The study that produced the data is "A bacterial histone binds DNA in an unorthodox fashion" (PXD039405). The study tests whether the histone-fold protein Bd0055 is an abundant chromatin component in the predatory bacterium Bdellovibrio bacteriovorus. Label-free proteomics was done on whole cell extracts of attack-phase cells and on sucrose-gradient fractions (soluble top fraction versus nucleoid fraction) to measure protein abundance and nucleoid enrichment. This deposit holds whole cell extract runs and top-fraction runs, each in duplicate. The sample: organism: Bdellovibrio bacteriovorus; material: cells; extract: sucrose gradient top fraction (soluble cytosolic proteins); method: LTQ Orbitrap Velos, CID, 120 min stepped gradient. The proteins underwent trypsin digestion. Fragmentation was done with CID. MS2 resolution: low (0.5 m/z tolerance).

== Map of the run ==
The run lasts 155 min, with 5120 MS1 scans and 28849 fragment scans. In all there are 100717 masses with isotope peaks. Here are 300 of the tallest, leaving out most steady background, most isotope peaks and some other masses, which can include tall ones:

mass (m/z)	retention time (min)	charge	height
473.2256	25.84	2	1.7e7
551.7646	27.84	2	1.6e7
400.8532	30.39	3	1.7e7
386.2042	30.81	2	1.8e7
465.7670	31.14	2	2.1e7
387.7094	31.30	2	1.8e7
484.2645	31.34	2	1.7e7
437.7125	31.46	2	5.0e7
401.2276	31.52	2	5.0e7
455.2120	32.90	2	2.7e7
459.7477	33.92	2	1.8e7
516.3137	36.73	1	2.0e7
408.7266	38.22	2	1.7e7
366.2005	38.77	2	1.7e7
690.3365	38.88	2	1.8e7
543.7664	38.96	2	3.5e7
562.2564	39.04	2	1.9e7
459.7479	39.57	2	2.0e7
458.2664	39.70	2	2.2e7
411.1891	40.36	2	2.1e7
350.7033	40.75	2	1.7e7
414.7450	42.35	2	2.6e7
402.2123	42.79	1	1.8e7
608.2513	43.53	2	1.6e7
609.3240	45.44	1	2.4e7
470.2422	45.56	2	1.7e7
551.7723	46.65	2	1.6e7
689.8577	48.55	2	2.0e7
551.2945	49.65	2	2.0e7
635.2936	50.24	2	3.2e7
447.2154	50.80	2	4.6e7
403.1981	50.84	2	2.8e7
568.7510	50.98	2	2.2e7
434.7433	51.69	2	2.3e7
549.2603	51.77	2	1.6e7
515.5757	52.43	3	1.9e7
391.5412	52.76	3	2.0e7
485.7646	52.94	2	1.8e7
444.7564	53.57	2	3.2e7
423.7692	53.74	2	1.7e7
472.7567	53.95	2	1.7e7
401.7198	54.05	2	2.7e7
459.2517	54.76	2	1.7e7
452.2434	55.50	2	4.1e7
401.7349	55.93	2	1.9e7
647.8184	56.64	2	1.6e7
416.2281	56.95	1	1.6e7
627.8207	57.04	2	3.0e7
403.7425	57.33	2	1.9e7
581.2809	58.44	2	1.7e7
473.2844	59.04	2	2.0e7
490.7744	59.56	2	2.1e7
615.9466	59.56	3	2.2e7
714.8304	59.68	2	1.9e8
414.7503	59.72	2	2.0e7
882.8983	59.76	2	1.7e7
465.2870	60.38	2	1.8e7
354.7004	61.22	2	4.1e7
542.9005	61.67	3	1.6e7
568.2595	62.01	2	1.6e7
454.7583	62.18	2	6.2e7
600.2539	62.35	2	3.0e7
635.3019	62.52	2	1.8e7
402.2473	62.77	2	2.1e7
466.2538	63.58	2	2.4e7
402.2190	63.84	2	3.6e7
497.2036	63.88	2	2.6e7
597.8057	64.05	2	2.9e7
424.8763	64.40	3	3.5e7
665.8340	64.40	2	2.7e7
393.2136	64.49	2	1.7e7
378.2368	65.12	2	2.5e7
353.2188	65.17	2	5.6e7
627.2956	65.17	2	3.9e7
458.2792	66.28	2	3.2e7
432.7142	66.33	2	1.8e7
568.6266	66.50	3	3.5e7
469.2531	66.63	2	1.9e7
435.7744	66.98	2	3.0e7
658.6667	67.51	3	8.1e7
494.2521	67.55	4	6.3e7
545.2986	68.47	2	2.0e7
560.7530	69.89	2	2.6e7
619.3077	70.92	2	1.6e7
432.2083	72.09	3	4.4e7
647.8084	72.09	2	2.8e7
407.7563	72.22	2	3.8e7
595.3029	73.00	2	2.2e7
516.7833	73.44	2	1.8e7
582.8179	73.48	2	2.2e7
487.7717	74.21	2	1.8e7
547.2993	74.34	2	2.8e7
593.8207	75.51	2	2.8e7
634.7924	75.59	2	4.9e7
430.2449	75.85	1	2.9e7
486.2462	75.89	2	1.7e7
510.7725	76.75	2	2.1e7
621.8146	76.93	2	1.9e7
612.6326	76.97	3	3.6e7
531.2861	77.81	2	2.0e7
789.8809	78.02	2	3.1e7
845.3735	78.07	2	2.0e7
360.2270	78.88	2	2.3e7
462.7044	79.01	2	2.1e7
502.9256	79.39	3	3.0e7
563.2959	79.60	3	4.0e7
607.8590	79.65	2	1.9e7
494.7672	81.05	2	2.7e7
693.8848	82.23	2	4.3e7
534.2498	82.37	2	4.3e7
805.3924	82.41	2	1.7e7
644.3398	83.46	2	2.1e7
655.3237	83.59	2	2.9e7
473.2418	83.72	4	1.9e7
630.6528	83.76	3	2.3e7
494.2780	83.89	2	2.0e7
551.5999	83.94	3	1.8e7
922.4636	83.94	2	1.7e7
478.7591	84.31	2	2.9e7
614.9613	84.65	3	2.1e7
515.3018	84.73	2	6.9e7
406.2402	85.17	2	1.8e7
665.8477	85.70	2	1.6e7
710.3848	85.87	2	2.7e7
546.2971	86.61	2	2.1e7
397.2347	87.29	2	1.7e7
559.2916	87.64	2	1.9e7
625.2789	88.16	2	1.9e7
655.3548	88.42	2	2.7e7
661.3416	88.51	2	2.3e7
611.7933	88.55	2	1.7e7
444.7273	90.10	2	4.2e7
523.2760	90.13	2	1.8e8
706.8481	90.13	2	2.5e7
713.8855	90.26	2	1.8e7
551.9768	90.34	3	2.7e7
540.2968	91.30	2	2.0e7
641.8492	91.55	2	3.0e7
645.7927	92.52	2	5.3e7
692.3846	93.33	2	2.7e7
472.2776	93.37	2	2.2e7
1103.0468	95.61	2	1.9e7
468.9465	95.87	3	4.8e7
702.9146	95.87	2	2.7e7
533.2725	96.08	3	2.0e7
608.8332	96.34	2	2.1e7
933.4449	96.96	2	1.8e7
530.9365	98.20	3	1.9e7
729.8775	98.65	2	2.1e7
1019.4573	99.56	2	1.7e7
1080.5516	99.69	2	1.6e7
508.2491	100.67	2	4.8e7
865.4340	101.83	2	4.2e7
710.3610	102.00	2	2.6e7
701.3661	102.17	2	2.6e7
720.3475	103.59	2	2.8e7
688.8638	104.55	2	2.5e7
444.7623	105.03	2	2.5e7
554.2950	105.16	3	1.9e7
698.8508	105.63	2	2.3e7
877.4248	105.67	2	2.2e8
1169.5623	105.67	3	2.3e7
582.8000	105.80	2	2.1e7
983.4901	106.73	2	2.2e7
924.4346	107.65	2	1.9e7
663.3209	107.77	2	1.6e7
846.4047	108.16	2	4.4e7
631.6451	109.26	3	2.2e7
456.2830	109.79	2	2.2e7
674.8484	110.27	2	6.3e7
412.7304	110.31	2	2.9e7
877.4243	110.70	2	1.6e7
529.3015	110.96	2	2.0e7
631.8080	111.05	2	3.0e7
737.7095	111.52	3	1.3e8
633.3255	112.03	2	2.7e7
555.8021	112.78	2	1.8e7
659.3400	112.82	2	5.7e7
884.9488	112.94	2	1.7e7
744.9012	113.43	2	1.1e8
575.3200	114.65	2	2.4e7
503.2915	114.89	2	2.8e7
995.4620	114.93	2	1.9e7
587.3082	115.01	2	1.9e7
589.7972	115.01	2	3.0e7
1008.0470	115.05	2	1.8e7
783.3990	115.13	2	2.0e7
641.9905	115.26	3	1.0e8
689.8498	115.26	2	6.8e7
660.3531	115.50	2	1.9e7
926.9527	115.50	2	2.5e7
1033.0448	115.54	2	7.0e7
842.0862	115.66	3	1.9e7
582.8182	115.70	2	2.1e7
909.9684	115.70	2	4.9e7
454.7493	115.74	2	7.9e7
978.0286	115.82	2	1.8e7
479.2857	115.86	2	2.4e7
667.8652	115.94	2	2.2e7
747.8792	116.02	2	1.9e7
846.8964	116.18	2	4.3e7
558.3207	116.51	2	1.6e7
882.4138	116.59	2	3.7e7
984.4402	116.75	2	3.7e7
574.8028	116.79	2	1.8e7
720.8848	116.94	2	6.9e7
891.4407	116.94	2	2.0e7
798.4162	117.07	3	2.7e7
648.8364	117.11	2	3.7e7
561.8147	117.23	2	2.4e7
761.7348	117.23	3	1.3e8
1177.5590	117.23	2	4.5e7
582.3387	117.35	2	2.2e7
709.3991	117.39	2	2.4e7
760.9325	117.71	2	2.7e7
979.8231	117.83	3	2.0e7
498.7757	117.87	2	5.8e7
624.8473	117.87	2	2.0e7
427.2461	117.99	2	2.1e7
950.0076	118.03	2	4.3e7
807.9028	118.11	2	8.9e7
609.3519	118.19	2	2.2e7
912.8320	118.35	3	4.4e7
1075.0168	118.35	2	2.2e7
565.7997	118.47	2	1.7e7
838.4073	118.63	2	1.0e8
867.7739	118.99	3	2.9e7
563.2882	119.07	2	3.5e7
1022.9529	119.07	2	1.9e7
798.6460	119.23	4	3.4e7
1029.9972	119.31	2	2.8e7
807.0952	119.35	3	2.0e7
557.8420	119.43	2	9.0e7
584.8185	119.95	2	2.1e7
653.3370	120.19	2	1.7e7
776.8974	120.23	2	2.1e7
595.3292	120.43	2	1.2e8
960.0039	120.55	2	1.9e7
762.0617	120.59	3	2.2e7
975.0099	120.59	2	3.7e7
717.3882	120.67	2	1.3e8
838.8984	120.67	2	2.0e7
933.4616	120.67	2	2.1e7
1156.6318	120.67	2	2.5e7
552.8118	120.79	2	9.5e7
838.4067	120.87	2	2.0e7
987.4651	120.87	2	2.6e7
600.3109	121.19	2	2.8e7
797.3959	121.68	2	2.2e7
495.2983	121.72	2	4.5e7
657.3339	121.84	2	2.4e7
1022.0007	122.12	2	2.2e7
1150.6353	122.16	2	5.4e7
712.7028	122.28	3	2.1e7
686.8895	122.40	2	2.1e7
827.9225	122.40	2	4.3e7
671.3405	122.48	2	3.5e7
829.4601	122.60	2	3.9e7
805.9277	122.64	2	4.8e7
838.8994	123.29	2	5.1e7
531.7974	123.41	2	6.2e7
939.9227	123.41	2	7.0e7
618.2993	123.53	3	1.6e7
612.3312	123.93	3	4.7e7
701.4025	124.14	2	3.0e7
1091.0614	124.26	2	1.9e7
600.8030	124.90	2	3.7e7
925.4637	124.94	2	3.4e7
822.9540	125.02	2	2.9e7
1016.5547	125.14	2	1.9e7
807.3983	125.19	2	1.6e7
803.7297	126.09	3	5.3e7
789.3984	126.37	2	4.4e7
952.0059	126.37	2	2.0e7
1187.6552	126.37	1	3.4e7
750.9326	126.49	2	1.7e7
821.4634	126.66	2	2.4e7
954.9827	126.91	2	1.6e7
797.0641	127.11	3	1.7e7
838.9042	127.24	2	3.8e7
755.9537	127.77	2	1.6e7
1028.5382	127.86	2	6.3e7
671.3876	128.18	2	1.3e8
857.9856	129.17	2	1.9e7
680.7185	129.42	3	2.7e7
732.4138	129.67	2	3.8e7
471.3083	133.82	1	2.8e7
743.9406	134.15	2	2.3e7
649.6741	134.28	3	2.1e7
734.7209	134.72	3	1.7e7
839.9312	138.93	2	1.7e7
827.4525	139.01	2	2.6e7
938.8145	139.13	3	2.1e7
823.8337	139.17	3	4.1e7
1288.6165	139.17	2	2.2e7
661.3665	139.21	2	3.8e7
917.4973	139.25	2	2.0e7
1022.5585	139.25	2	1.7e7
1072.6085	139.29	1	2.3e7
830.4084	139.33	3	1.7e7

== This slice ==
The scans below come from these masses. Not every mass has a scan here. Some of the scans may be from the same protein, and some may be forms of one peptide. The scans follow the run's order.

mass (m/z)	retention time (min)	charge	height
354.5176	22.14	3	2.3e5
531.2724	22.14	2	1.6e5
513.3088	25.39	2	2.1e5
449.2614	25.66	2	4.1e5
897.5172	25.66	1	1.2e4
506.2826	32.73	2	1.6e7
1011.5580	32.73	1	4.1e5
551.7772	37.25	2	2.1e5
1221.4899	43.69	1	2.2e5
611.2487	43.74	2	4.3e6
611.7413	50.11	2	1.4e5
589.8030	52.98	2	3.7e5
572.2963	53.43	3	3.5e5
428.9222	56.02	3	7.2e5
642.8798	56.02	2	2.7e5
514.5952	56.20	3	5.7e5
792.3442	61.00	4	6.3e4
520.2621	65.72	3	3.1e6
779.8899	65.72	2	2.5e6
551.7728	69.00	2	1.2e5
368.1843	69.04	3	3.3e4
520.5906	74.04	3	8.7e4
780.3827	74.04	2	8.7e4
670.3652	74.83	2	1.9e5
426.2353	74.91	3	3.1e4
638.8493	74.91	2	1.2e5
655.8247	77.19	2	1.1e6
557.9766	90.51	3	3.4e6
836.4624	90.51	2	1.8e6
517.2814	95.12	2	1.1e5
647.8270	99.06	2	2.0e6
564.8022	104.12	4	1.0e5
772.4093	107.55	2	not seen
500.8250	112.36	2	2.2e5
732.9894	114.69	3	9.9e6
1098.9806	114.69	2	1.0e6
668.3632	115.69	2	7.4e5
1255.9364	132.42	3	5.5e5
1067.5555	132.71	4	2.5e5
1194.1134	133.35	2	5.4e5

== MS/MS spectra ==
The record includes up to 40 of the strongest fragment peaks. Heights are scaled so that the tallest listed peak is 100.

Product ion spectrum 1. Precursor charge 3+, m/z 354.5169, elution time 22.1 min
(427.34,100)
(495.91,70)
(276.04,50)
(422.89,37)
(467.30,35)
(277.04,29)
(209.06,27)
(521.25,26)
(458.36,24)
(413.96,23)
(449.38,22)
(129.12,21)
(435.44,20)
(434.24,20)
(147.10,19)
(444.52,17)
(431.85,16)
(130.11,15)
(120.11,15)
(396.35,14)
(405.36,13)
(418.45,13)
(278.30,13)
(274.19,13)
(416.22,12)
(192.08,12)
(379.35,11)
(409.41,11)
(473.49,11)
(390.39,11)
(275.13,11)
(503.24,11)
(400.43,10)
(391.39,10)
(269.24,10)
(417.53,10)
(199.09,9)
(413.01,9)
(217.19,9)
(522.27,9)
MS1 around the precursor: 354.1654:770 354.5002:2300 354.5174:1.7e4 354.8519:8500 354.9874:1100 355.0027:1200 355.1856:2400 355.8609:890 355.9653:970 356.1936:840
Potential peptides:
  AHK(cam)FSESAK, fair
From: Large ribosomal subunit protein uL15 (rplO, Q6MJ31), if the peptide is right
Peak labels: 147.10 (y1); 434.24 (y4); 521.25 (y5); 427.34 (y7(2+)); 495.91 (y8(2+)); 209.06 (b2); 379.35 (b6(2+)); 422.89 (b7(2+)); 458.36 (b8(2+)); 129.12 (y1-H2O); 120.11 (imm F); 522.27 (y5 iso1)

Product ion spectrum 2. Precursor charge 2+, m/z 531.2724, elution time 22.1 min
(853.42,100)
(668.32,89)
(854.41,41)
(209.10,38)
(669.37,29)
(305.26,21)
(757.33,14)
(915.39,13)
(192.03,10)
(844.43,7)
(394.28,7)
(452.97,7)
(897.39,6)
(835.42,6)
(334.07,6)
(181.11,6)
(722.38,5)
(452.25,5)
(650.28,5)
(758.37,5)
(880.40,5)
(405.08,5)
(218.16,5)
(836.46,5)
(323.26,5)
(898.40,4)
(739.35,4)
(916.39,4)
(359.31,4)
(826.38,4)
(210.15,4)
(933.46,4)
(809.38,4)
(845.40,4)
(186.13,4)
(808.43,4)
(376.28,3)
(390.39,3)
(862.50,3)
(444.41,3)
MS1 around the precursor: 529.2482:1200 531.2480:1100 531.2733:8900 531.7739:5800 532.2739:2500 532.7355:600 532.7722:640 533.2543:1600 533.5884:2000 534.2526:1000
Potential peptides:
  AHK(cam)FSESAK, fair
From: Large ribosomal subunit protein uL15 (rplO, Q6MJ31), if the peptide is right
Peak labels: 218.16 (y2); 305.26 (y3); 668.32 (y6); 853.42 (y7); 209.10 (b2); 394.28 (b3); 757.33 (b6); 844.43 (b7); 915.39 (b8); 650.28 (y6-H2O); 835.42 (y7-H2O); 192.03 (b2-NH3); 376.28 (b3-H2O); 739.35 (b6-H2O); 826.38 (b7-H2O); 897.39 (b8-H2O); 181.11 (a2); 669.37 (y6 iso1); 758.37 (b6 iso1); 845.40 (b7 iso1); 854.41 (y7 iso1); 916.39 (b8 iso1)

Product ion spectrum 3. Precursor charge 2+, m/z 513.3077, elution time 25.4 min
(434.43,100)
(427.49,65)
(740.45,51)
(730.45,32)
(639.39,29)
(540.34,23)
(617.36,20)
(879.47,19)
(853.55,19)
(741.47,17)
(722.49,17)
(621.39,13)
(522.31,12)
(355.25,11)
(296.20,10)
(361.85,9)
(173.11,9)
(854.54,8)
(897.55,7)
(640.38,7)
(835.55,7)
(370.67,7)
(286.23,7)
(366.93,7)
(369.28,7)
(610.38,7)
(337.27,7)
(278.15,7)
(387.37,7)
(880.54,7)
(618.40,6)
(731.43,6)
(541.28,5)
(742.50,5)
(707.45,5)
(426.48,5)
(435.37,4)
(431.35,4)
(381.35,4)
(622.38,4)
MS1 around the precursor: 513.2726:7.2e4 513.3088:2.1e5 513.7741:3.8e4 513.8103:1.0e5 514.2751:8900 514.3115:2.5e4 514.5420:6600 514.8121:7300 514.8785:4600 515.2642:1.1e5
Potential peptides:
  TALTVK(cam)AHK, good
From: Large ribosomal subunit protein uL15 (rplO, Q6MJ31)
Peak labels: 355.25 (y3); 540.34 (y4); 639.39 (y5); 740.45 (y6); 370.67 (y6(2+)); 853.55 (y7); 427.49 (y7(2+)); 173.11 (b2); 286.23 (b3); 387.37 (b4); 742.50 (b7); 879.47 (b8); 337.27 (y3-H2O); 522.31 (y4-H2O); 621.39 (y5-H2O); 722.49 (y6-H2O); 361.85 (y6-H2O(2+)); 835.55 (y7-H2O); 369.28 (b4-H2O); 541.28 (y4 iso1); 640.38 (y5 iso1); 741.47 (y6 iso1); 854.54 (y7 iso1); 880.54 (b8 iso1)

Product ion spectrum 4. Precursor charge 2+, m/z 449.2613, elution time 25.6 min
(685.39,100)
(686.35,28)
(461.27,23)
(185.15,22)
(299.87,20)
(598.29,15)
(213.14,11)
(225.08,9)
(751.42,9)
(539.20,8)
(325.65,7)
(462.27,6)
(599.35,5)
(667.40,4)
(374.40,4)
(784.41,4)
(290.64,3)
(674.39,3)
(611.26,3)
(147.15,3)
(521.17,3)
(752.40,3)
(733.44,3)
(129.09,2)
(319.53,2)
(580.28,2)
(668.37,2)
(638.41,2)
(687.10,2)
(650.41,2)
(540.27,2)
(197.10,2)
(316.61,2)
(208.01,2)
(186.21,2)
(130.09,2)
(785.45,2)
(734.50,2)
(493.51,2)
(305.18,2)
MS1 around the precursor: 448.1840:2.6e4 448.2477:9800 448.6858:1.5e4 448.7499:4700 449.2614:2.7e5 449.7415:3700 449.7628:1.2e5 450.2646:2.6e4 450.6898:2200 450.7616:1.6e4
Potential peptides:
  LVSHSNIK, firm
From: Large ribosomal subunit protein bL28 (rpmB, A0A1Z3NAV2)
Peak labels: 147.15 (y1); 461.27 (y4); 598.29 (y5); 299.87 (y5(2+)); 685.39 (y6); 784.41 (y7); 213.14 (b2); 638.41 (b6); 751.42 (b7); 129.09 (y1-H2O); 580.28 (y5-H2O); 290.64 (y5-H2O(2+)); 667.40 (y6-H2O); 733.44 (b7-H2O); 185.15 (a2); 462.27 (y4 iso1); 599.35 (y5 iso1); 686.35 (y6 iso1); 752.40 (b7 iso1); 785.45 (y7 iso1)

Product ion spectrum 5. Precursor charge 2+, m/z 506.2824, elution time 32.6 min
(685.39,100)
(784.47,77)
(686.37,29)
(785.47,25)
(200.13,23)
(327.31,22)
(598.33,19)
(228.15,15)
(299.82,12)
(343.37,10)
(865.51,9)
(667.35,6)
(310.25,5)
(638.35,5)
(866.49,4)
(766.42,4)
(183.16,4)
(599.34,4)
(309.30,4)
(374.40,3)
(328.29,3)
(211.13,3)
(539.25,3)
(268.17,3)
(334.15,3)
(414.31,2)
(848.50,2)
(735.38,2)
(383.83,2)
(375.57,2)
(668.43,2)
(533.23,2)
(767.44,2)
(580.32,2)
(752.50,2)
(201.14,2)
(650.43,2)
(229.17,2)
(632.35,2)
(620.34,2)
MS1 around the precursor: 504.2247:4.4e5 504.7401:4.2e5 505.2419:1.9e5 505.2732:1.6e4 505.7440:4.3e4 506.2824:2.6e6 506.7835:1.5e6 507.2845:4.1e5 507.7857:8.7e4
Relative to scan 4, this peptide measures about 114.04 Da heavier. Recurring here: that scan's y5, y5(2+), y6 and y7. Moved by the same mass: that scan's b2 to 327.31 (b3 here), b7 to 865.51 (b8 here).
Potential peptides:
  NLVSHSNIK, firm
From: Large ribosomal subunit protein bL28 (rpmB, A0A1Z3NAV2)
Peak labels: 374.40 (y3); 598.33 (y5); 299.82 (y5(2+)); 685.39 (y6); 343.37 (y6(2+)); 784.47 (y7); 228.15 (b2); 327.31 (b3); 414.31 (b4); 638.35 (b6); 865.51 (b8); 580.32 (y5-H2O); 667.35 (y6-H2O); 766.42 (y7-H2O); 211.13 (b2-NH3); 309.30 (b3-H2O); 310.25 (b3-NH3); 533.23 (b5-H2O); 620.34 (b6-H2O); 735.38 (b7-NH3); 848.50 (b8-NH3); 200.13 (a2); 599.34 (y5 iso1); 686.37 (y6 iso1); 785.47 (y7 iso1); 866.49 (b8 iso1)

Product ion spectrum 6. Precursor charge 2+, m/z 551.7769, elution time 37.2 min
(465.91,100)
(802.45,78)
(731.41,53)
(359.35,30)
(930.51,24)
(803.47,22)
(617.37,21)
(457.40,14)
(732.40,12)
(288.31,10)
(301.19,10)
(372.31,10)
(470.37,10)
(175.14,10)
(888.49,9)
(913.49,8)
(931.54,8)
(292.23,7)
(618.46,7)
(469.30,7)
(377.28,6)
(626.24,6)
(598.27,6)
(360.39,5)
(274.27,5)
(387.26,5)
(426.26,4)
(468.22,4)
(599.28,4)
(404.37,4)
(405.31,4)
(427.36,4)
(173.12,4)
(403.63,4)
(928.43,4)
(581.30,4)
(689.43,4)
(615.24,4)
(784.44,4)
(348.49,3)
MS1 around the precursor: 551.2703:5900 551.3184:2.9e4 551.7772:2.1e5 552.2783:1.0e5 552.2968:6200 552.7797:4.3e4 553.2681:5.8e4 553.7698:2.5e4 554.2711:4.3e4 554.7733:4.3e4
Potential peptides:
  TAQANEEALR, firm
From: Putative outer membrane protein (Bd3059, Q6MIT9)
Peak labels: 175.14 (y1); 288.31 (y2); 359.35 (y3); 617.37 (y5); 731.41 (y6); 802.45 (y7); 930.51 (y8); 465.91 (y8(2+)); 173.12 (b2); 301.19 (b3); 372.31 (b4); 615.24 (b6); 928.43 (b9); 470.37 (y4-H2O); 784.44 (y7-H2O); 913.49 (y8-NH3); 468.22 (b5-H2O); 469.30 (b5-NH3); 598.27 (b6-NH3); 360.39 (y3 iso1); 618.46 (y5 iso1); 732.40 (y6 iso1); 803.47 (y7 iso1); 931.54 (y8 iso1)

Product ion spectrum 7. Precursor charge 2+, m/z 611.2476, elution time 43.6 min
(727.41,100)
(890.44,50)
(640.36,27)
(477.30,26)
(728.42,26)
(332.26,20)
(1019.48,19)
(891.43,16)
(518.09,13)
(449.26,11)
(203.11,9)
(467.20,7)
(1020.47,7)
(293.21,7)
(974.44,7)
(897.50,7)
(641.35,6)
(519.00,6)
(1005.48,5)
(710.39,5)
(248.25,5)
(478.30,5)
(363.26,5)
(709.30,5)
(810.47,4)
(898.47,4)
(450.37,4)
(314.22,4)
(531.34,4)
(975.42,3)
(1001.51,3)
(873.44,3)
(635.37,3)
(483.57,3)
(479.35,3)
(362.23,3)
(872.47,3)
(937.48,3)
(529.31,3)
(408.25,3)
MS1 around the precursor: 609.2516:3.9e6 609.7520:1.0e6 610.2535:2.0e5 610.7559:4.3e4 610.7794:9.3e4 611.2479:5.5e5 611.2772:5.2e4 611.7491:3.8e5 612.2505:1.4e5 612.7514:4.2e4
Potential peptides:
  SDEYSYNDTK, firm
From: Uncharacterized protein (Bd1184, Q6MNQ6)
Peak labels: 248.25 (y2); 363.26 (y3); 477.30 (y4); 640.36 (y5); 727.41 (y6); 890.44 (y7); 1019.48 (y8); 203.11 (b2); 332.26 (b3); 974.44 (b8); 709.30 (y6-H2O); 710.39 (y6-NH3); 872.47 (y7-H2O); 873.44 (y7-NH3); 1001.51 (y8-H2O); 314.22 (b3-H2O); 467.20 (a4); 478.30 (y4 iso1); 641.35 (y5 iso1); 728.42 (y6 iso1); 891.43 (y7 iso1); 975.42 (b8 iso1); 1020.47 (y8 iso1)

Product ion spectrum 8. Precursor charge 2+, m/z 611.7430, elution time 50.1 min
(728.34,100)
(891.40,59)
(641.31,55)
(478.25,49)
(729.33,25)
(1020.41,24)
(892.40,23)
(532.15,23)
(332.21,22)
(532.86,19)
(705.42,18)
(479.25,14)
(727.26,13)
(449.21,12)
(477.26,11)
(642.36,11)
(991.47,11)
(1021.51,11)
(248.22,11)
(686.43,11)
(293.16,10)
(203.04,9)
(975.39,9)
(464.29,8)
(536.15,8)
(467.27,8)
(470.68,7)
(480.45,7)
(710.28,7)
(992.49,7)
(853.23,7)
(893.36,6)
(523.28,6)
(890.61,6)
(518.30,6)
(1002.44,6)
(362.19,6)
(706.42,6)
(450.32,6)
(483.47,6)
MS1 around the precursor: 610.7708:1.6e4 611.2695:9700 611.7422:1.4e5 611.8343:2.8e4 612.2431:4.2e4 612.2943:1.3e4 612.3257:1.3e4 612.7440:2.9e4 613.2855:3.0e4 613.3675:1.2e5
Relative to scan 7, this peptide measures about 0.99 Da heavier. Shared peaks include scan 7's b2, b3 and y2.
Potential peptides:
  SDEYSYN(deam)DTK, good
From: Uncharacterized protein (Bd1184, Q6MNQ6)
Peak labels: 248.22 (y2); 478.25 (y4); 641.31 (y5); 728.34 (y6); 891.40 (y7); 1020.41 (y8); 203.04 (b2); 332.21 (b3); 975.39 (b8); 710.28 (y6-H2O); 1002.44 (y8-H2O); 477.26 (b4-H2O); 727.26 (b6-H2O); 467.27 (a4); 479.25 (y4 iso1); 642.36 (y5 iso1); 729.33 (y6 iso1); 892.40 (y7 iso1); 1021.51 (y8 iso1)

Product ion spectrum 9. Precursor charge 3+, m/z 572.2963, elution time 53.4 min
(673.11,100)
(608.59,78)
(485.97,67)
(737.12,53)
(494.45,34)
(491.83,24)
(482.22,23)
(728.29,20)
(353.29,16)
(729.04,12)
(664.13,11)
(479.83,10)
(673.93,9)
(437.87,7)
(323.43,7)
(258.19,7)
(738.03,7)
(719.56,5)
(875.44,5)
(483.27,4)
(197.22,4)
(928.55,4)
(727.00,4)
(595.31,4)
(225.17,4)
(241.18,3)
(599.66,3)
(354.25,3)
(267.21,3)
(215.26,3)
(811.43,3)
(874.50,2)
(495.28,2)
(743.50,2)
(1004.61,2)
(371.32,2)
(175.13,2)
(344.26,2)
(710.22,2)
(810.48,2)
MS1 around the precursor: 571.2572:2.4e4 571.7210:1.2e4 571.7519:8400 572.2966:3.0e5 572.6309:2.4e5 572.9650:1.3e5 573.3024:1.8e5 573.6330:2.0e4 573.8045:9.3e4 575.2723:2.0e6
Potential peptides:
  EIQEIDLNDREGKR, firm
From: Uncharacterized protein (Bd1184, Q6MNQ6)
Peak labels: 175.13 (y1); 323.43 (y5(2+)); 874.50 (y7); 437.87 (y7(2+)); 494.45 (y8(2+)); 608.59 (y10(2+)); 673.11 (y11(2+)); 737.12 (y12(2+)); 491.83 (y12(3+)); 371.32 (b3); 728.29 (b6); 664.13 (y11-H2O(2+)); 225.17 (b2-H2O); 353.29 (b3-H2O); 482.22 (b4-H2O); 595.31 (b5-H2O); 215.26 (a2)

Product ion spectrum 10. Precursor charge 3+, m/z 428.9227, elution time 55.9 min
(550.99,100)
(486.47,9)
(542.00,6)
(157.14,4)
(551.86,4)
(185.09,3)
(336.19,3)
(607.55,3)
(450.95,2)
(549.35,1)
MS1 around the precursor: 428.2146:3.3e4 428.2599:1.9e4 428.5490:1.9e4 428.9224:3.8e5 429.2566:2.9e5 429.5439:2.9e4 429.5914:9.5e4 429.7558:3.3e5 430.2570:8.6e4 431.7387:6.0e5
Potential peptides:
  AIEAAGGKVEVIK, good
From: Large ribosomal subunit protein uL15 (rplO, Q6MJ31)
Peak labels: 450.95 (y9(2+)); 486.47 (y10(2+)); 550.99 (y11(2+)); 607.55 (y12(2+)); 185.09 (b2); 542.00 (y11-H2O(2+)); 157.14 (a2)

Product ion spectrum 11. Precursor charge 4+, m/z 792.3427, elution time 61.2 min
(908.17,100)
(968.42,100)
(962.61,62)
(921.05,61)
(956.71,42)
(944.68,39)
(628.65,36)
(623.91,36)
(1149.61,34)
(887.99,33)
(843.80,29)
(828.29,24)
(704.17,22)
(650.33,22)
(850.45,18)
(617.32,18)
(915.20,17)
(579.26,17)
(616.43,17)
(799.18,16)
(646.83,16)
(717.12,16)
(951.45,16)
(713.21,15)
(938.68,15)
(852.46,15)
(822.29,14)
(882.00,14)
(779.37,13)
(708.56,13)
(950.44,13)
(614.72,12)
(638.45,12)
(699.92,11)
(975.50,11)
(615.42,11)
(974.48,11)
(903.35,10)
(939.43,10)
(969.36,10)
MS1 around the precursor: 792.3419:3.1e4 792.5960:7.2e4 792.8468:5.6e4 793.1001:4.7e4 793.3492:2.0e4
Potential peptides: no reliable match

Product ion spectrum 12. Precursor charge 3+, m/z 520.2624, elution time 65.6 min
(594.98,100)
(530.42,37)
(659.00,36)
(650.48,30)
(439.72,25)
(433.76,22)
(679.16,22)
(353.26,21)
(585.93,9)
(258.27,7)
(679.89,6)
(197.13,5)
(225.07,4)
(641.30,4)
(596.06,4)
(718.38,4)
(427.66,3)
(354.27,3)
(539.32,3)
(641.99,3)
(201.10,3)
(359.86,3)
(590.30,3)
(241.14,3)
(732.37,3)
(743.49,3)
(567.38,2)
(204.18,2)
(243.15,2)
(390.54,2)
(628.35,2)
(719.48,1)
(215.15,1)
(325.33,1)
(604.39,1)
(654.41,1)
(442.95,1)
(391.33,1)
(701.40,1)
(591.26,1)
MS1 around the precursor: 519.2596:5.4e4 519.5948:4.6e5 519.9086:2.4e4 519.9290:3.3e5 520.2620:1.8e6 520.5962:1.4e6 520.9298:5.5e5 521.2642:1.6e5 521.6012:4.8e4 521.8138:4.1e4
Relative to scan 9, the neutral mass is about 156.10 Da lighter. Shifted by that mass, divided by the ion's charge: scan 9's y7 to 718.38 (y6 here), y7(2+) to 359.86 (y6(2+) here), y10(2+) to 530.42 (y9(2+) here), y11(2+) to 594.98 (y10(2+) here), y12(2+) to 659.00 (y11(2+) here).
Potential peptides:
  EIQEIDLNDREGK, firm
From: Uncharacterized protein (Bd1184, Q6MNQ6)
Peak labels: 718.38 (y6); 359.86 (y6(2+)); 530.42 (y9(2+)); 594.98 (y10(2+)); 659.00 (y11(2+)); 439.72 (y11(3+)); 585.93 (y10-H2O(2+)); 433.76 (y11-H2O(3+)); 225.07 (b2-H2O); 353.26 (b3-H2O); 354.27 (b3-H2O iso1); 719.48 (y6 iso1)

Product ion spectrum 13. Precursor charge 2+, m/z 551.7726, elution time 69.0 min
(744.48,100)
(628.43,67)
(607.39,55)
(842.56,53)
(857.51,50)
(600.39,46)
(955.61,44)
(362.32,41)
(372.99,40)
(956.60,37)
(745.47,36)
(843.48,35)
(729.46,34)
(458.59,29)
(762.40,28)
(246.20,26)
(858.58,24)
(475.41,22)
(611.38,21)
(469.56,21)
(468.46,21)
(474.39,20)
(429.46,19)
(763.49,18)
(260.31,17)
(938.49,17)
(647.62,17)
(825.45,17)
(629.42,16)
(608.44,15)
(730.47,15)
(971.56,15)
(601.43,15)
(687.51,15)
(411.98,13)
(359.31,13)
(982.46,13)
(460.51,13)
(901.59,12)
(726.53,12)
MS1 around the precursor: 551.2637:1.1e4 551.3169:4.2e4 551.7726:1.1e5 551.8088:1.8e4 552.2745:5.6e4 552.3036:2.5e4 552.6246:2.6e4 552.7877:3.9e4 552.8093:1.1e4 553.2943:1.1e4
Potential peptides:
  MNLHDMTIK, firm
From: Putative ferrous iron transport protein A (feoA, Q6MLY7)
Peak labels: 260.31 (y2); 607.39 (y5); 744.48 (y6); 372.99 (y6(2+)); 857.51 (y7); 429.46 (y7(2+)); 971.56 (y8); 246.20 (b2); 359.31 (b3); 611.38 (b5); 474.39 (y4-H2O); 825.45 (b7-H2O); 938.49 (b8-H2O); 608.44 (y5 iso1); 745.47 (y6 iso1); 858.58 (y7 iso1)

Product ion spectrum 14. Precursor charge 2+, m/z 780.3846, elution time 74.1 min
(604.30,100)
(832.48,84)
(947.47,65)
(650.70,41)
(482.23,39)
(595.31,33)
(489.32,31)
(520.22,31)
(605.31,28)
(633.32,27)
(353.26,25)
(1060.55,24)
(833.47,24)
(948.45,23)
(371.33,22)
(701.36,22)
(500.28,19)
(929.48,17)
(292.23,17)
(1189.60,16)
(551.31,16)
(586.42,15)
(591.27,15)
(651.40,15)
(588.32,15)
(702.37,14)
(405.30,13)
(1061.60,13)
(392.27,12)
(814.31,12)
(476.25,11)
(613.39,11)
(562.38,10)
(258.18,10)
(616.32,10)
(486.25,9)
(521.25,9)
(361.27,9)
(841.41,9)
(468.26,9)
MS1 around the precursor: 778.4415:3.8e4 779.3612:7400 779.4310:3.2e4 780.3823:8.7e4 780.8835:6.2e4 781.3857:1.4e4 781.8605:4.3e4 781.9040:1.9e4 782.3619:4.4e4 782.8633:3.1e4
Potential peptides:
  EIQEIDLN(deam)DREGK, firm
From: Uncharacterized protein (Bd1184, Q6MNQ6)
Peak labels: 489.32 (y4); 604.30 (y5); 832.48 (y7); 947.47 (y8); 1060.55 (y9); 1189.60 (y10); 371.33 (b3); 500.28 (b4); 613.39 (b5); 841.41 (b7); 701.36 (y6-H2O); 929.48 (y8-H2O); 353.26 (b3-H2O); 482.23 (b4-H2O); 586.42 (y5-H2O or y10-H2O(2+)); 595.31 (b5-H2O or y10(2+)); 605.31 (y5 iso1); 833.47 (y7 iso1); 948.45 (y8 iso1); 1061.60 (y9 iso1)

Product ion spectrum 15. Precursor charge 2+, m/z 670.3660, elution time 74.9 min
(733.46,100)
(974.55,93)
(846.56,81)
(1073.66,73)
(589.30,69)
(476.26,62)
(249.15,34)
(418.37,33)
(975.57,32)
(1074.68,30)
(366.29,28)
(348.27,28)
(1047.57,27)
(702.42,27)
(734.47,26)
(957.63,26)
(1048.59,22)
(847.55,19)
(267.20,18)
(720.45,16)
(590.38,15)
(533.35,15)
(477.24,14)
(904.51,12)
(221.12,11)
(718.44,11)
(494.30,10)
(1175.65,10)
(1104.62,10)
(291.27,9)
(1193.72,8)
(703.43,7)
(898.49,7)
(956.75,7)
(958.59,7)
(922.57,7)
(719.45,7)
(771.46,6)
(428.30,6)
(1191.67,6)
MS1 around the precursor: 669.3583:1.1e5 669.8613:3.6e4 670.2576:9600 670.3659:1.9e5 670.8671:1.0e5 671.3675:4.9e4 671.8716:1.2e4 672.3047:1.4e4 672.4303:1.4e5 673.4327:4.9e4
Potential peptides:
  EHVQLLSDSLAK, firm
From: Uncharacterized protein (Bd0885, Q6MPG9)
Peak labels: 418.37 (y4); 533.35 (y5); 733.46 (y7); 846.56 (y8); 974.55 (y9); 1073.66 (y10); 267.20 (b2); 366.29 (b3); 494.30 (b4); 720.45 (b6); 922.57 (b8); 956.75 (y9-H2O); 957.63 (y9-NH3); 249.15 (b2-H2O); 348.27 (b3-H2O); 476.26 (b4-H2O); 589.30 (b5-H2O); 702.42 (b6-H2O); 904.51 (b8-H2O); 1104.62 (b10-H2O); 1175.65 (b11-H2O); 734.47 (y7 iso1); 847.55 (y8 iso1); 958.59 (y9-NH3 iso1); 975.57 (y9 iso1); 1074.68 (y10 iso1)

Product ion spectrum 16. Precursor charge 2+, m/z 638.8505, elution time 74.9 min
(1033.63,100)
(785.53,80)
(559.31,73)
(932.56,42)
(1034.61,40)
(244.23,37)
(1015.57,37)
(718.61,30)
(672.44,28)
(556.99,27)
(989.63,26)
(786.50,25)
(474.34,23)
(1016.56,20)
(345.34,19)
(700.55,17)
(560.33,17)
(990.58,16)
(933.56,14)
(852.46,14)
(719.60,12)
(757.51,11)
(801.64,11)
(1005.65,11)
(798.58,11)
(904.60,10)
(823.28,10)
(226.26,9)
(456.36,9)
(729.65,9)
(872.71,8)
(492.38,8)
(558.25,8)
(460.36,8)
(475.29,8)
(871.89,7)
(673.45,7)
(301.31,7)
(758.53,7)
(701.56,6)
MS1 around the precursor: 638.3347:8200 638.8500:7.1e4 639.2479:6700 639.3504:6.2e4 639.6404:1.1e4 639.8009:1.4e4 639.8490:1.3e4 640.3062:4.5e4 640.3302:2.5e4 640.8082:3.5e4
Potential peptides:
  SREADLIFTPK, firm
From: Putative outer membrane protein (Bd3059, Q6MIT9)
Peak labels: 345.34 (y3); 492.38 (y4); 718.61 (y6); 904.60 (y8); 1033.63 (y9); 559.31 (b5); 672.44 (b6); 785.53 (b7); 932.56 (b8); 474.34 (y4-H2O); 700.55 (y6-H2O); 1015.57 (b9-H2O); 757.51 (a7); 1005.65 (a9); 226.26 (b2-H2O or y2-H2O); 244.23 (y2 or b2); 560.33 (b5 iso1); 673.45 (b6 iso1); 719.60 (y6 iso1); 786.50 (b7 iso1); 933.56 (b8 iso1); 1034.61 (y9 iso1)

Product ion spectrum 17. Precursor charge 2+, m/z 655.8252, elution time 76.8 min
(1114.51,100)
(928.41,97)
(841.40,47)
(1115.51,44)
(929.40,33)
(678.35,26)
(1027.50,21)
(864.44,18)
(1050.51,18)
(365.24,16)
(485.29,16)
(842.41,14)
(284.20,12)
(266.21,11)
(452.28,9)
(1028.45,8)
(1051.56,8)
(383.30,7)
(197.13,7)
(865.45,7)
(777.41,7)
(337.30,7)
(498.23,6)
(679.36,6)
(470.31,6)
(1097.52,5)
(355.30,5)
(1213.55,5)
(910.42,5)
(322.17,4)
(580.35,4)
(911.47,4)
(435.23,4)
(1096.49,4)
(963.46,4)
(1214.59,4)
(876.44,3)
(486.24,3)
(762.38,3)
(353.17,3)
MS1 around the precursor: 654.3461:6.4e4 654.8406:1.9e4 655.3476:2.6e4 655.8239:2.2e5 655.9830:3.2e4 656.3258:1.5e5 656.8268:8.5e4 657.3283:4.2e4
Potential peptides:
  PVSVSYENLM(ox)R, firm
From: Uncharacterized protein (Bd1184, Q6MNQ6)
Peak labels: 322.17 (y2); 435.23 (y3); 678.35 (y5); 841.40 (y6); 928.41 (y7); 1027.50 (y8); 1114.51 (y9); 1213.55 (y10); 197.13 (b2); 284.20 (b3); 383.30 (b4); 470.31 (b5); 762.38 (b7); 876.44 (b8); 910.42 (y7-H2O); 1096.49 (y9-H2O); 1097.52 (y9-NH3); 266.21 (b3-H2O); 365.24 (b4-H2O); 452.28 (b5-H2O); 355.30 (a4); 679.36 (y5 iso1); 842.41 (y6 iso1); 929.40 (y7 iso1); 1028.45 (y8 iso1); 1115.51 (y9 iso1); 1214.59 (y10 iso1)

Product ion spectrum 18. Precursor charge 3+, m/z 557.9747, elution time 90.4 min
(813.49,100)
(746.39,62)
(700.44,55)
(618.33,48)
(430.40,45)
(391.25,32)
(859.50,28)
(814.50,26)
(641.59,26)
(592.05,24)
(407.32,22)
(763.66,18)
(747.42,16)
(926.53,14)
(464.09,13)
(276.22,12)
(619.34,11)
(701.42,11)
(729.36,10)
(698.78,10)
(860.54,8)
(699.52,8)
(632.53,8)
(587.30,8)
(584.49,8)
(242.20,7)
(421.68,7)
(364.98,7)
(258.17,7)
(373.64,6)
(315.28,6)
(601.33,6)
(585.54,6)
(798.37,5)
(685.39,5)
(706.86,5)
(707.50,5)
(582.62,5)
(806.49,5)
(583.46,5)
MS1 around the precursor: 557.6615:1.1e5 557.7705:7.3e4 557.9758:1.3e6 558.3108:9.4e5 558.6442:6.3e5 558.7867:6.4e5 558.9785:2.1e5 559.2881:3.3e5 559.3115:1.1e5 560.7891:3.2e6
Potential peptides:
  KVETELILQQVDEK, firm
From: Uncharacterized protein (Bd1184, Q6MNQ6)
Peak labels: 276.22 (y2); 391.25 (y3); 618.33 (y5); 746.39 (y6); 373.64 (y6(2+)); 859.50 (y7); 430.40 (y7(2+)); 587.30 (b5); 700.44 (b6); 813.49 (b7); 407.32 (b7(2+)); 926.53 (b8); 464.09 (b8(2+)); 592.05 (b10(2+)); 641.59 (b11(2+)); 698.78 (b12(2+)); 258.17 (y2-H2O); 601.33 (y5-NH3); 729.36 (y6-NH3); 632.53 (b11-H2O(2+)); 763.66 (b13(2+) or y13-H2O(2+)); 619.34 (y5 iso1); 701.42 (b6 iso1); 747.42 (y6 iso1); 814.50 (b7 iso1); 860.54 (y7 iso1)

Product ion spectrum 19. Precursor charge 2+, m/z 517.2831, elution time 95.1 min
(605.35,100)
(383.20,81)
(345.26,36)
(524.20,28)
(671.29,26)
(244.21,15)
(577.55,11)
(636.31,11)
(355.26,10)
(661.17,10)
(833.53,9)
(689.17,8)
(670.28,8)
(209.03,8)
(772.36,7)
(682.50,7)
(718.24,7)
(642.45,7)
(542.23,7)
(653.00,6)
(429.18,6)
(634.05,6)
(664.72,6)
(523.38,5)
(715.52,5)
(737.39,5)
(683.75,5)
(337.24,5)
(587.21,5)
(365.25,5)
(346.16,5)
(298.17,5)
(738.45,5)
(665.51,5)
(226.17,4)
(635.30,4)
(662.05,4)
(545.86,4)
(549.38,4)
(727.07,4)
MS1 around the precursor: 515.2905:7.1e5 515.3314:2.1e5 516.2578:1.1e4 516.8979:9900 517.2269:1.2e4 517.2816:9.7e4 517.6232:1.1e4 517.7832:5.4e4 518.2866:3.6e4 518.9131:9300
Compared with scan 16, the neutral mass is about 243.13 Da lighter. Recurring here: scan 16's y3. Moved by the same mass: that scan's b6 to 429.18 (b4 here), b7 to 542.23 (b5 here), b8 to 689.17 (b6 here).
Potential peptides:
  EADLIFTPK, firm
From: Putative outer membrane protein (Bd3059, Q6MIT9)
Peak labels: 244.21 (y2); 345.26 (y3); 605.35 (y5); 833.53 (y7); 429.18 (b4); 542.23 (b5); 689.17 (b6); 226.17 (y2-H2O); 298.17 (b3-H2O); 524.20 (b5-H2O); 671.29 (b6-H2O); 772.36 (b7-H2O)

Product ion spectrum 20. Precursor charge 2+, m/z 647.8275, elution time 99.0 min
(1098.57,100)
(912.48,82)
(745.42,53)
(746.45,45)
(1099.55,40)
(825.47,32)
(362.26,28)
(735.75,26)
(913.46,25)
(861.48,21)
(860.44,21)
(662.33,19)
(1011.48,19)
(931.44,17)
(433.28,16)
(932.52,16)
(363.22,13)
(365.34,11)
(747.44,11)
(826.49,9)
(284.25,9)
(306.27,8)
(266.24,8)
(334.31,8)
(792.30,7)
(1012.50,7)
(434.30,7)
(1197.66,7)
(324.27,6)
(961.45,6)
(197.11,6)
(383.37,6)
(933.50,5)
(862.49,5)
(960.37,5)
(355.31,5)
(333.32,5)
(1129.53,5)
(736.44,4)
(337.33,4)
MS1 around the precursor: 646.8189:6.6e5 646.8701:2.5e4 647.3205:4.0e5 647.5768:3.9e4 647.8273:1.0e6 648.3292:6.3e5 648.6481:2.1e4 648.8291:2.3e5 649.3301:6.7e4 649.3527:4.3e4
Compared with scan 17, the neutral mass is about 16.00 Da lighter. The peaks in common include that scan's b2, b3 and b4. Shifted by that mass: scan 17's y2 to 306.27, y5 to 662.33, y6 to 825.47, y7 to 912.48, y8 to 1011.48.
Potential peptides:
  PVSVSYENLMR, firm
From: Uncharacterized protein (Bd1184, Q6MNQ6)
Peak labels: 306.27 (y2); 662.33 (y5); 825.47 (y6); 912.48 (y7); 1011.48 (y8); 1098.57 (y9); 1197.66 (y10); 197.11 (b2); 284.25 (b3); 383.37 (b4); 266.24 (b3-H2O); 365.34 (b4-H2O); 355.31 (a4); 961.45 (a9); 826.49 (y6 iso1); 913.46 (y7 iso1); 1012.50 (y8 iso1); 1099.55 (y9 iso1)

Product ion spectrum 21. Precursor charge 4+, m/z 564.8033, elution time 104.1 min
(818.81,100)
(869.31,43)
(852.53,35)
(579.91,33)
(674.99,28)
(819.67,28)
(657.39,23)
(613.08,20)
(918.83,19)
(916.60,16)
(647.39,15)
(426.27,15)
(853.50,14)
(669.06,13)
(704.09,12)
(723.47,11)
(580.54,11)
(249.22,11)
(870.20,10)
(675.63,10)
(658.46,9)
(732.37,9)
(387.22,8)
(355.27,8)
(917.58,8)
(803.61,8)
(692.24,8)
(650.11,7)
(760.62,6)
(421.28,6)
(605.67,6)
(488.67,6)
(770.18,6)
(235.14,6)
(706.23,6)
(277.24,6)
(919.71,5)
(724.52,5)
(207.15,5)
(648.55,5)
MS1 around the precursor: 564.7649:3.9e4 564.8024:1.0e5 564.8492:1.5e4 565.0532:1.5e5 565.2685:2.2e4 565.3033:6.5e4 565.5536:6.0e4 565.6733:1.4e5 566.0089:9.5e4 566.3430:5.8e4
Potential peptides:
  FSGEVTPESLHAAGLISK(cm)GAVK, speculative
From: Large ribosomal subunit protein uL15 (rplO, Q6MJ31), if the peptide is right
Peak labels: 647.39 (y6); 760.62 (y7); 605.67 (y12(2+)); 770.18 (y15(2+)); 818.81 (y16(2+)); 869.31 (y17(2+)); 579.91 (y17(3+)); 918.83 (y18(2+)); 674.99 (y20(3+)); 235.14 (b2); 421.28 (b4); 692.24 (b14(2+)); 207.15 (a2); 704.09 (y21(3+) or b21(3+)); 648.55 (y6 iso1)

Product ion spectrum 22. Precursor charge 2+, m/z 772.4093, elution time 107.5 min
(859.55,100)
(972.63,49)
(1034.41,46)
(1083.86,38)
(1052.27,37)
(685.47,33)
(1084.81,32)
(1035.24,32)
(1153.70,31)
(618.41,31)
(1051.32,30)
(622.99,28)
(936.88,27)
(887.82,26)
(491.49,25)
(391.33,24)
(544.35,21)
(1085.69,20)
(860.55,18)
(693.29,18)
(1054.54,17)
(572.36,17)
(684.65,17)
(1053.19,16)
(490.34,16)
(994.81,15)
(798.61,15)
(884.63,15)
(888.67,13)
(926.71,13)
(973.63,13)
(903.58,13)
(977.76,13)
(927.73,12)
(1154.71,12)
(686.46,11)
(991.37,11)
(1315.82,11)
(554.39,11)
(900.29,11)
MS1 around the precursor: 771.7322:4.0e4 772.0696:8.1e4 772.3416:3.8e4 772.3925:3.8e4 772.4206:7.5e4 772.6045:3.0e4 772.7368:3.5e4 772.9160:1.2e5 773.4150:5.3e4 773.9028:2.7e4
Relative to scan 18, the neutral mass is about 128.10 Da lighter. Shared peaks include that scan's y3, y5 and y7. Moved by the same mass: that scan's b6 to 572.36 (b5 here), b7 to 685.47 (b6 here), b8 to 798.61 (b7 here).
Potential peptides:
  VETELILQQVDEK, good
From: Uncharacterized protein (Bd1184, Q6MNQ6)
Peak labels: 391.33 (y3); 490.34 (y4); 618.41 (y5); 859.55 (y7); 972.63 (y8); 1085.69 (y9); 1315.82 (y11); 572.36 (b5); 685.47 (b6); 798.61 (b7); 926.71 (b8); 1054.54 (b9); 1153.70 (b10); 554.39 (b5-H2O); 544.35 (a5); 686.46 (b6 iso1); 860.55 (y7 iso1); 973.63 (y8 iso1); 1154.71 (b10 iso1)

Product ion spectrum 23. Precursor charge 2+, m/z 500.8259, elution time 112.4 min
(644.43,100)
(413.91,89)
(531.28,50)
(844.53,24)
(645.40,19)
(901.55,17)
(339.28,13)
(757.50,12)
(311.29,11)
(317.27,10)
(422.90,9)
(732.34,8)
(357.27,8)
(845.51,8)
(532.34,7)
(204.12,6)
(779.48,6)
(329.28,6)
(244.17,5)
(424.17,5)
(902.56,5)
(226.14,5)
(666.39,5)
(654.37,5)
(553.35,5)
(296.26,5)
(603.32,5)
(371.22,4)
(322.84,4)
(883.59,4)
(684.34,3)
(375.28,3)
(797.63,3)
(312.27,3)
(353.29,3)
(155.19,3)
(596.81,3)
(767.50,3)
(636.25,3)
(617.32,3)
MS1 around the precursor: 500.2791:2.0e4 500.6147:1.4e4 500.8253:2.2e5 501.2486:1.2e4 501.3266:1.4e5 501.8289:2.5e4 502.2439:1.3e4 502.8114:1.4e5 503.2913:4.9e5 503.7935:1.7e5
Potential peptides:
  VGSIITILGK, firm
From: Putative ferrous iron transport protein A (feoA, Q6MLY7)
Peak labels: 204.12 (y2); 317.27 (y3); 531.28 (y5); 644.43 (y6); 322.84 (y6(2+)); 757.50 (y7); 844.53 (y8); 422.90 (y8(2+)); 901.55 (y9); 244.17 (b3); 357.27 (b4); 684.34 (b7); 797.63 (b8); 413.91 (y8-H2O(2+)); 883.59 (y9-H2O); 226.14 (b3-H2O); 339.28 (b4-H2O); 553.35 (b6-H2O); 666.39 (b7-H2O); 779.48 (b8-H2O); 329.28 (a4); 532.34 (y5 iso1); 645.40 (y6 iso1); 845.51 (y8 iso1); 902.56 (y9 iso1)

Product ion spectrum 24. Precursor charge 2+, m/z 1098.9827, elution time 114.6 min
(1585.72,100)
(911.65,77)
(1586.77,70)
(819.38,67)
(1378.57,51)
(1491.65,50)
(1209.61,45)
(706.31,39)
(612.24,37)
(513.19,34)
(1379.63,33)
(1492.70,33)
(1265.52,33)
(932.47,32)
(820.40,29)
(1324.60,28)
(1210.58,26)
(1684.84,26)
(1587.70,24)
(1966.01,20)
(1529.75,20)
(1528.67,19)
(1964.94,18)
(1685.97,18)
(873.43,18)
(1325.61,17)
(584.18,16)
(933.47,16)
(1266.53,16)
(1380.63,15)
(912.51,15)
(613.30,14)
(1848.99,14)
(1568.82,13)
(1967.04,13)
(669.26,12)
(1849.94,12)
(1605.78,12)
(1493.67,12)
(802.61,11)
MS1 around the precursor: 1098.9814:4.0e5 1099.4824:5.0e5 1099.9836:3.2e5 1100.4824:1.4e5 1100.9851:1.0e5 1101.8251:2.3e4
Potential peptides:
  DM(ox)EHVGGFDNFILNQDDSK, good
From: Large ribosomal subunit protein bL28 (rpmB, A0A1Z3NAV2)
Peak labels: 706.31 (y6); 819.38 (y7); 932.47 (y8); 1265.52 (b11); 1378.57 (b12); 1491.65 (b13); 1605.78 (b14); 820.40 (y7 iso1); 933.47 (y8 iso1); 1266.53 (b11 iso1); 1379.63 (b12 iso1); 1492.70 (b13 iso1)

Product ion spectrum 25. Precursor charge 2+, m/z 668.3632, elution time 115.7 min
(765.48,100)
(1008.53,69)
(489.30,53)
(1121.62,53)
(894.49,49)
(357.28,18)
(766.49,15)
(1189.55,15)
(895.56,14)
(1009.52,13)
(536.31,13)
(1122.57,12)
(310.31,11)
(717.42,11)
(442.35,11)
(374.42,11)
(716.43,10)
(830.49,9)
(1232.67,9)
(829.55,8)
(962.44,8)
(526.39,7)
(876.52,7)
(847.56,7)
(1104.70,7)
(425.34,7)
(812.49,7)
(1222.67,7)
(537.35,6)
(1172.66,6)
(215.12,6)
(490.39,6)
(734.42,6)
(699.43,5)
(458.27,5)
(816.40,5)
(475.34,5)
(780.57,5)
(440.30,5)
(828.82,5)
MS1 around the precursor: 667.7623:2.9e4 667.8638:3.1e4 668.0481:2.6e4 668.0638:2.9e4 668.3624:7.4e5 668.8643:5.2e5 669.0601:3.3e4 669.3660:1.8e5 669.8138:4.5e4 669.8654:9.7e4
Potential peptides:
  LTLNEYLDQVK, firm
From: Putative outer membrane protein (Bd3059, Q6MIT9)
Peak labels: 489.30 (y4); 765.48 (y6); 894.49 (y7); 1008.53 (y8); 1121.62 (y9); 1222.67 (y10); 215.12 (b2); 442.35 (b4); 734.42 (b6); 847.56 (b7); 962.44 (b8); 1189.55 (b10); 357.28 (y3-NH3); 876.52 (y7-H2O); 1104.70 (y9-NH3); 310.31 (b3-H2O); 425.34 (b4-NH3); 716.43 (b6-H2O); 717.42 (b6-NH3); 829.55 (b7-H2O); 830.49 (b7-NH3); 1172.66 (b10-NH3); 374.42 (y6-H2O(2+) or y3); 490.39 (y4 iso1); 766.49 (y6 iso1); 895.56 (y7 iso1); 1009.52 (y8 iso1); 1122.57 (y9 iso1)

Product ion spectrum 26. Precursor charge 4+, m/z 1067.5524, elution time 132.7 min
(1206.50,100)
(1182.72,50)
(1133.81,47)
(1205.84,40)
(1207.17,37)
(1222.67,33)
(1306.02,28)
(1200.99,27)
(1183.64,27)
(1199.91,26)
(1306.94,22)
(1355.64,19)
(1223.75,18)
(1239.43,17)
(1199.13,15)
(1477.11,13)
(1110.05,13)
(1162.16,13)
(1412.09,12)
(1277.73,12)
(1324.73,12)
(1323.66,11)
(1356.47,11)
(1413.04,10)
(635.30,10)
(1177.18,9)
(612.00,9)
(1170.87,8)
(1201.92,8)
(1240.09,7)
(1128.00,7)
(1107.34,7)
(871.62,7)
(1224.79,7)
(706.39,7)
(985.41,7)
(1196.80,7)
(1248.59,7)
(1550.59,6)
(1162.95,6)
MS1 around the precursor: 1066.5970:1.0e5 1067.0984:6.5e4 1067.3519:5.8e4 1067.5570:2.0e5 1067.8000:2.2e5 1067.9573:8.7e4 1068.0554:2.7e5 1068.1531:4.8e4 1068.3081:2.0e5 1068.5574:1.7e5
Potential peptides:
  FGFSNVAFANNFEIVNVGQLAK(cam)FSGEVTPESLHAAGLISK, speculative
From: Large ribosomal subunit protein uL15 (rplO, Q6MJ31), if the peptide is right
Peak labels: 1222.67 (y12); 612.00 (y12(2+)); 1323.66 (y13); 1170.87 (y22(2+)); 1199.13 (y23(2+)); 1248.59 (y24(2+)); 1355.64 (y26(2+)); 1412.09 (y27(2+)); 1182.72 (y33(3+)); 635.30 (b6-NH3); 706.39 (b7-NH3); 1277.73 (b23-H2O(2+)); 1306.02 (y25(2+) or y37(3+)); 1223.75 (y12 iso1); 1324.73 (y13 iso1)

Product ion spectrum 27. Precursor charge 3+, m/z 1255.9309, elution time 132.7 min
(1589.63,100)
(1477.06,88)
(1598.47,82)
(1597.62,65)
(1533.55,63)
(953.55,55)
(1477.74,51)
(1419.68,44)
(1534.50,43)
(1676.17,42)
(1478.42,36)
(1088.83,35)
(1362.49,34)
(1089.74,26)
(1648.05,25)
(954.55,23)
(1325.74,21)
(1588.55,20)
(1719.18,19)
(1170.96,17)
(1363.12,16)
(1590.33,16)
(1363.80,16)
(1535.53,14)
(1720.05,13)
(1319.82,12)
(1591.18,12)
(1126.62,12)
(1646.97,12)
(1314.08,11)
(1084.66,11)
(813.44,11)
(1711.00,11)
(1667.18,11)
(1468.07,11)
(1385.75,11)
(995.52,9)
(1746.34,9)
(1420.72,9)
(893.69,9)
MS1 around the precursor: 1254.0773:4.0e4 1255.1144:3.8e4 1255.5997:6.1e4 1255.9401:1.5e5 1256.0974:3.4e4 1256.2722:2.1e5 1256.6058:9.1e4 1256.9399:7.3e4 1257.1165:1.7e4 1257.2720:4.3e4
Potential peptides: unassigned

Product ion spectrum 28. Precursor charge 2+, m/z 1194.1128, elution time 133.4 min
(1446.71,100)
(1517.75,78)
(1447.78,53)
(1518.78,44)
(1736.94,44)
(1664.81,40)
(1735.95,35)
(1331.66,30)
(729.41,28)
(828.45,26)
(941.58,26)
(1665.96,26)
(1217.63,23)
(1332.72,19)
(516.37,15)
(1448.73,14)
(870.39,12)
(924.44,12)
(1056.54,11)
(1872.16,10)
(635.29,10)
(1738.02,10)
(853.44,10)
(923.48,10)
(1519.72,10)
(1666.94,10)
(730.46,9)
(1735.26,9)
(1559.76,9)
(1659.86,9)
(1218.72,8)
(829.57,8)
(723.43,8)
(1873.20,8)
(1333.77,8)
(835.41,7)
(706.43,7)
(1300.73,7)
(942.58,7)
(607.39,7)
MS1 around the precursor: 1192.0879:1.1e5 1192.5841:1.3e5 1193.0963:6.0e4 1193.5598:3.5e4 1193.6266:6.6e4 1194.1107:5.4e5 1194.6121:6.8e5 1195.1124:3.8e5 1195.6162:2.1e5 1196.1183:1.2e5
Potential peptides:
  FGFSNVAFAN(deam)NFEIVNVGQLAK, fair
  FGFSNVAFANN(deam)FEIVNVGQLAK, speculative
From: Large ribosomal subunit protein uL15 (rplO, Q6MJ31)
Peak labels, taking the likeliest candidate: 516.37 (y5); 729.41 (y7); 828.45 (y8); 941.58 (y9); 1217.63 (y11); 1331.66 (y12); 1446.71 (y13); 1517.75 (y14); 1664.81 (y15); 1735.95 (y16); 723.43 (b7); 870.39 (b8); 1056.54 (b10); 1559.76 (b14); 635.29 (b6-NH3); 706.43 (b7-NH3); 853.44 (b8-NH3); 924.44 (b9-NH3); 1300.73 (b12-NH3); 923.48 (b9-H2O or y9-H2O); 730.46 (y7 iso1); 829.57 (y8 iso1); 942.58 (y9 iso1); 1218.72 (y11 iso1); 1332.72 (y12 iso1); 1447.78 (y13 iso1); 1518.78 (y14 iso1); 1665.96 (y15 iso1); 1736.94 (y16 iso1)

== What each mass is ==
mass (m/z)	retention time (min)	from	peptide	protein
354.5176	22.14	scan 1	AHK(cam)FSESAK (uncertain)	rplO, if the peptide is right
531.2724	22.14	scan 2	AHK(cam)FSESAK (uncertain)	rplO, if the peptide is right
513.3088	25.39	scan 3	TALTVK(cam)AHK	rplO
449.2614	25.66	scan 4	LVSHSNIK	rpmB
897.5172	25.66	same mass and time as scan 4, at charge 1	LVSHSNIK	rpmB
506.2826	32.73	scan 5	NLVSHSNIK	rpmB
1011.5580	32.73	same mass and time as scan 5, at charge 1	NLVSHSNIK	rpmB
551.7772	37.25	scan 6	TAQANEEALR	Putative outer membrane protein (Q6MIT9)
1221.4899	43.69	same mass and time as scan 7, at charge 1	SDEYSYNDTK	Uncharacterized protein (Q6MNQ6)
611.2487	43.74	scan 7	SDEYSYNDTK	Uncharacterized protein (Q6MNQ6)
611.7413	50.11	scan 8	SDEYSYN(deam)DTK	Uncharacterized protein (Q6MNQ6)
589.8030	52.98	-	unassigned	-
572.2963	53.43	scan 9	EIQEIDLNDREGKR	Uncharacterized protein (Q6MNQ6)
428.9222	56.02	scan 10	AIEAAGGKVEVIK	rplO
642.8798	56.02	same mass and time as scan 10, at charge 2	AIEAAGGKVEVIK	rplO
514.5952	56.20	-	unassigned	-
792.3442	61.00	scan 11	unassigned	-
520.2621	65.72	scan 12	EIQEIDLNDREGK	Uncharacterized protein (Q6MNQ6)
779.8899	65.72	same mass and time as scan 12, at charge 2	EIQEIDLNDREGK	Uncharacterized protein (Q6MNQ6)
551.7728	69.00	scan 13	MNLHDMTIK	feoA
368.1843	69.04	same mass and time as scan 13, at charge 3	MNLHDMTIK	feoA
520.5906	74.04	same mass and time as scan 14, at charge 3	EIQEIDLN(deam)DREGK	Uncharacterized protein (Q6MNQ6)
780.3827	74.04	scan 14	EIQEIDLN(deam)DREGK	Uncharacterized protein (Q6MNQ6)
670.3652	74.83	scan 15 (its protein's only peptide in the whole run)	EHVQLLSDSLAK	Uncharacterized protein (Q6MPG9) (rests on one peptide)
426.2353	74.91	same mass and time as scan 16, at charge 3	SREADLIFTPK	Putative outer membrane protein (Q6MIT9)
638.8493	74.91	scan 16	SREADLIFTPK	Putative outer membrane protein (Q6MIT9)
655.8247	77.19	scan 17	PVSVSYENLM(ox)R	Uncharacterized protein (Q6MNQ6)
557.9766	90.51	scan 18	KVETELILQQVDEK	Uncharacterized protein (Q6MNQ6)
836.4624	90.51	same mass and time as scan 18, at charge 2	KVETELILQQVDEK	Uncharacterized protein (Q6MNQ6)
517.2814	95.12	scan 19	EADLIFTPK	Putative outer membrane protein (Q6MIT9)
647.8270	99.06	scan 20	PVSVSYENLMR	Uncharacterized protein (Q6MNQ6)
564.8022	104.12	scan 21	FSGEVTPESLHAAGLISK(cm)GAVK (only a guess)	rplO, if the peptide is right
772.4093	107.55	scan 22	VETELILQQVDEK	Uncharacterized protein (Q6MNQ6)
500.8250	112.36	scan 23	VGSIITILGK	feoA
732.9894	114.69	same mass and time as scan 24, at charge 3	DM(ox)EHVGGFDNFILNQDDSK	rpmB
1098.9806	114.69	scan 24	DM(ox)EHVGGFDNFILNQDDSK	rpmB
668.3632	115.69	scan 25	LTLNEYLDQVK	Putative outer membrane protein (Q6MIT9)
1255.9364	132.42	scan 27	unassigned	-
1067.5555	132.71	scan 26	FGFSNVAFANNFEIVNVGQLAK(cam)FSGEVTPESLHAAGLISK (only a guess)	rplO, if the peptide is right
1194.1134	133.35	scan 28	FGFSNVAFAN(deam)NFEIVNVGQLAK (site uncertain)	rplO

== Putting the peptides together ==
- Scans 3, 10 and 28: 3 peptides of Large ribosomal subunit protein uL15 (rplO, Q6MJ31). These scans cover residues 65-86, 117-125 and 133-145 of its 145 residues. Scans 1, 2, 21 and 26 may belong here too.
- Scans 4, 5 and 24: 3 peptides of Large ribosomal subunit protein bL28 (rpmB, A0A1Z3NAV2). These scans cover residues 15-23 and 57-75 of its 95 residues.
- Scans 6, 16, 19 and 25: 4 peptides of Putative outer membrane protein (Bd3059, Q6MIT9). These scans cover residues 57-67, 87-97 and 184-193 of its 509 residues.
- Scans 7, 8, 9, 12, 14, 17, 18, 20 and 22: 6 peptides of Uncharacterized protein (Bd1184, Q6MNQ6). These scans cover residues 24-34, 96-109, 141-150 and 164-177 of its 196 residues.
- Scans 13 and 23: 2 peptides of Putative ferrous iron transport protein A (feoA, Q6MLY7). These scans cover residues 1-9 and 36-45 of its 76 residues.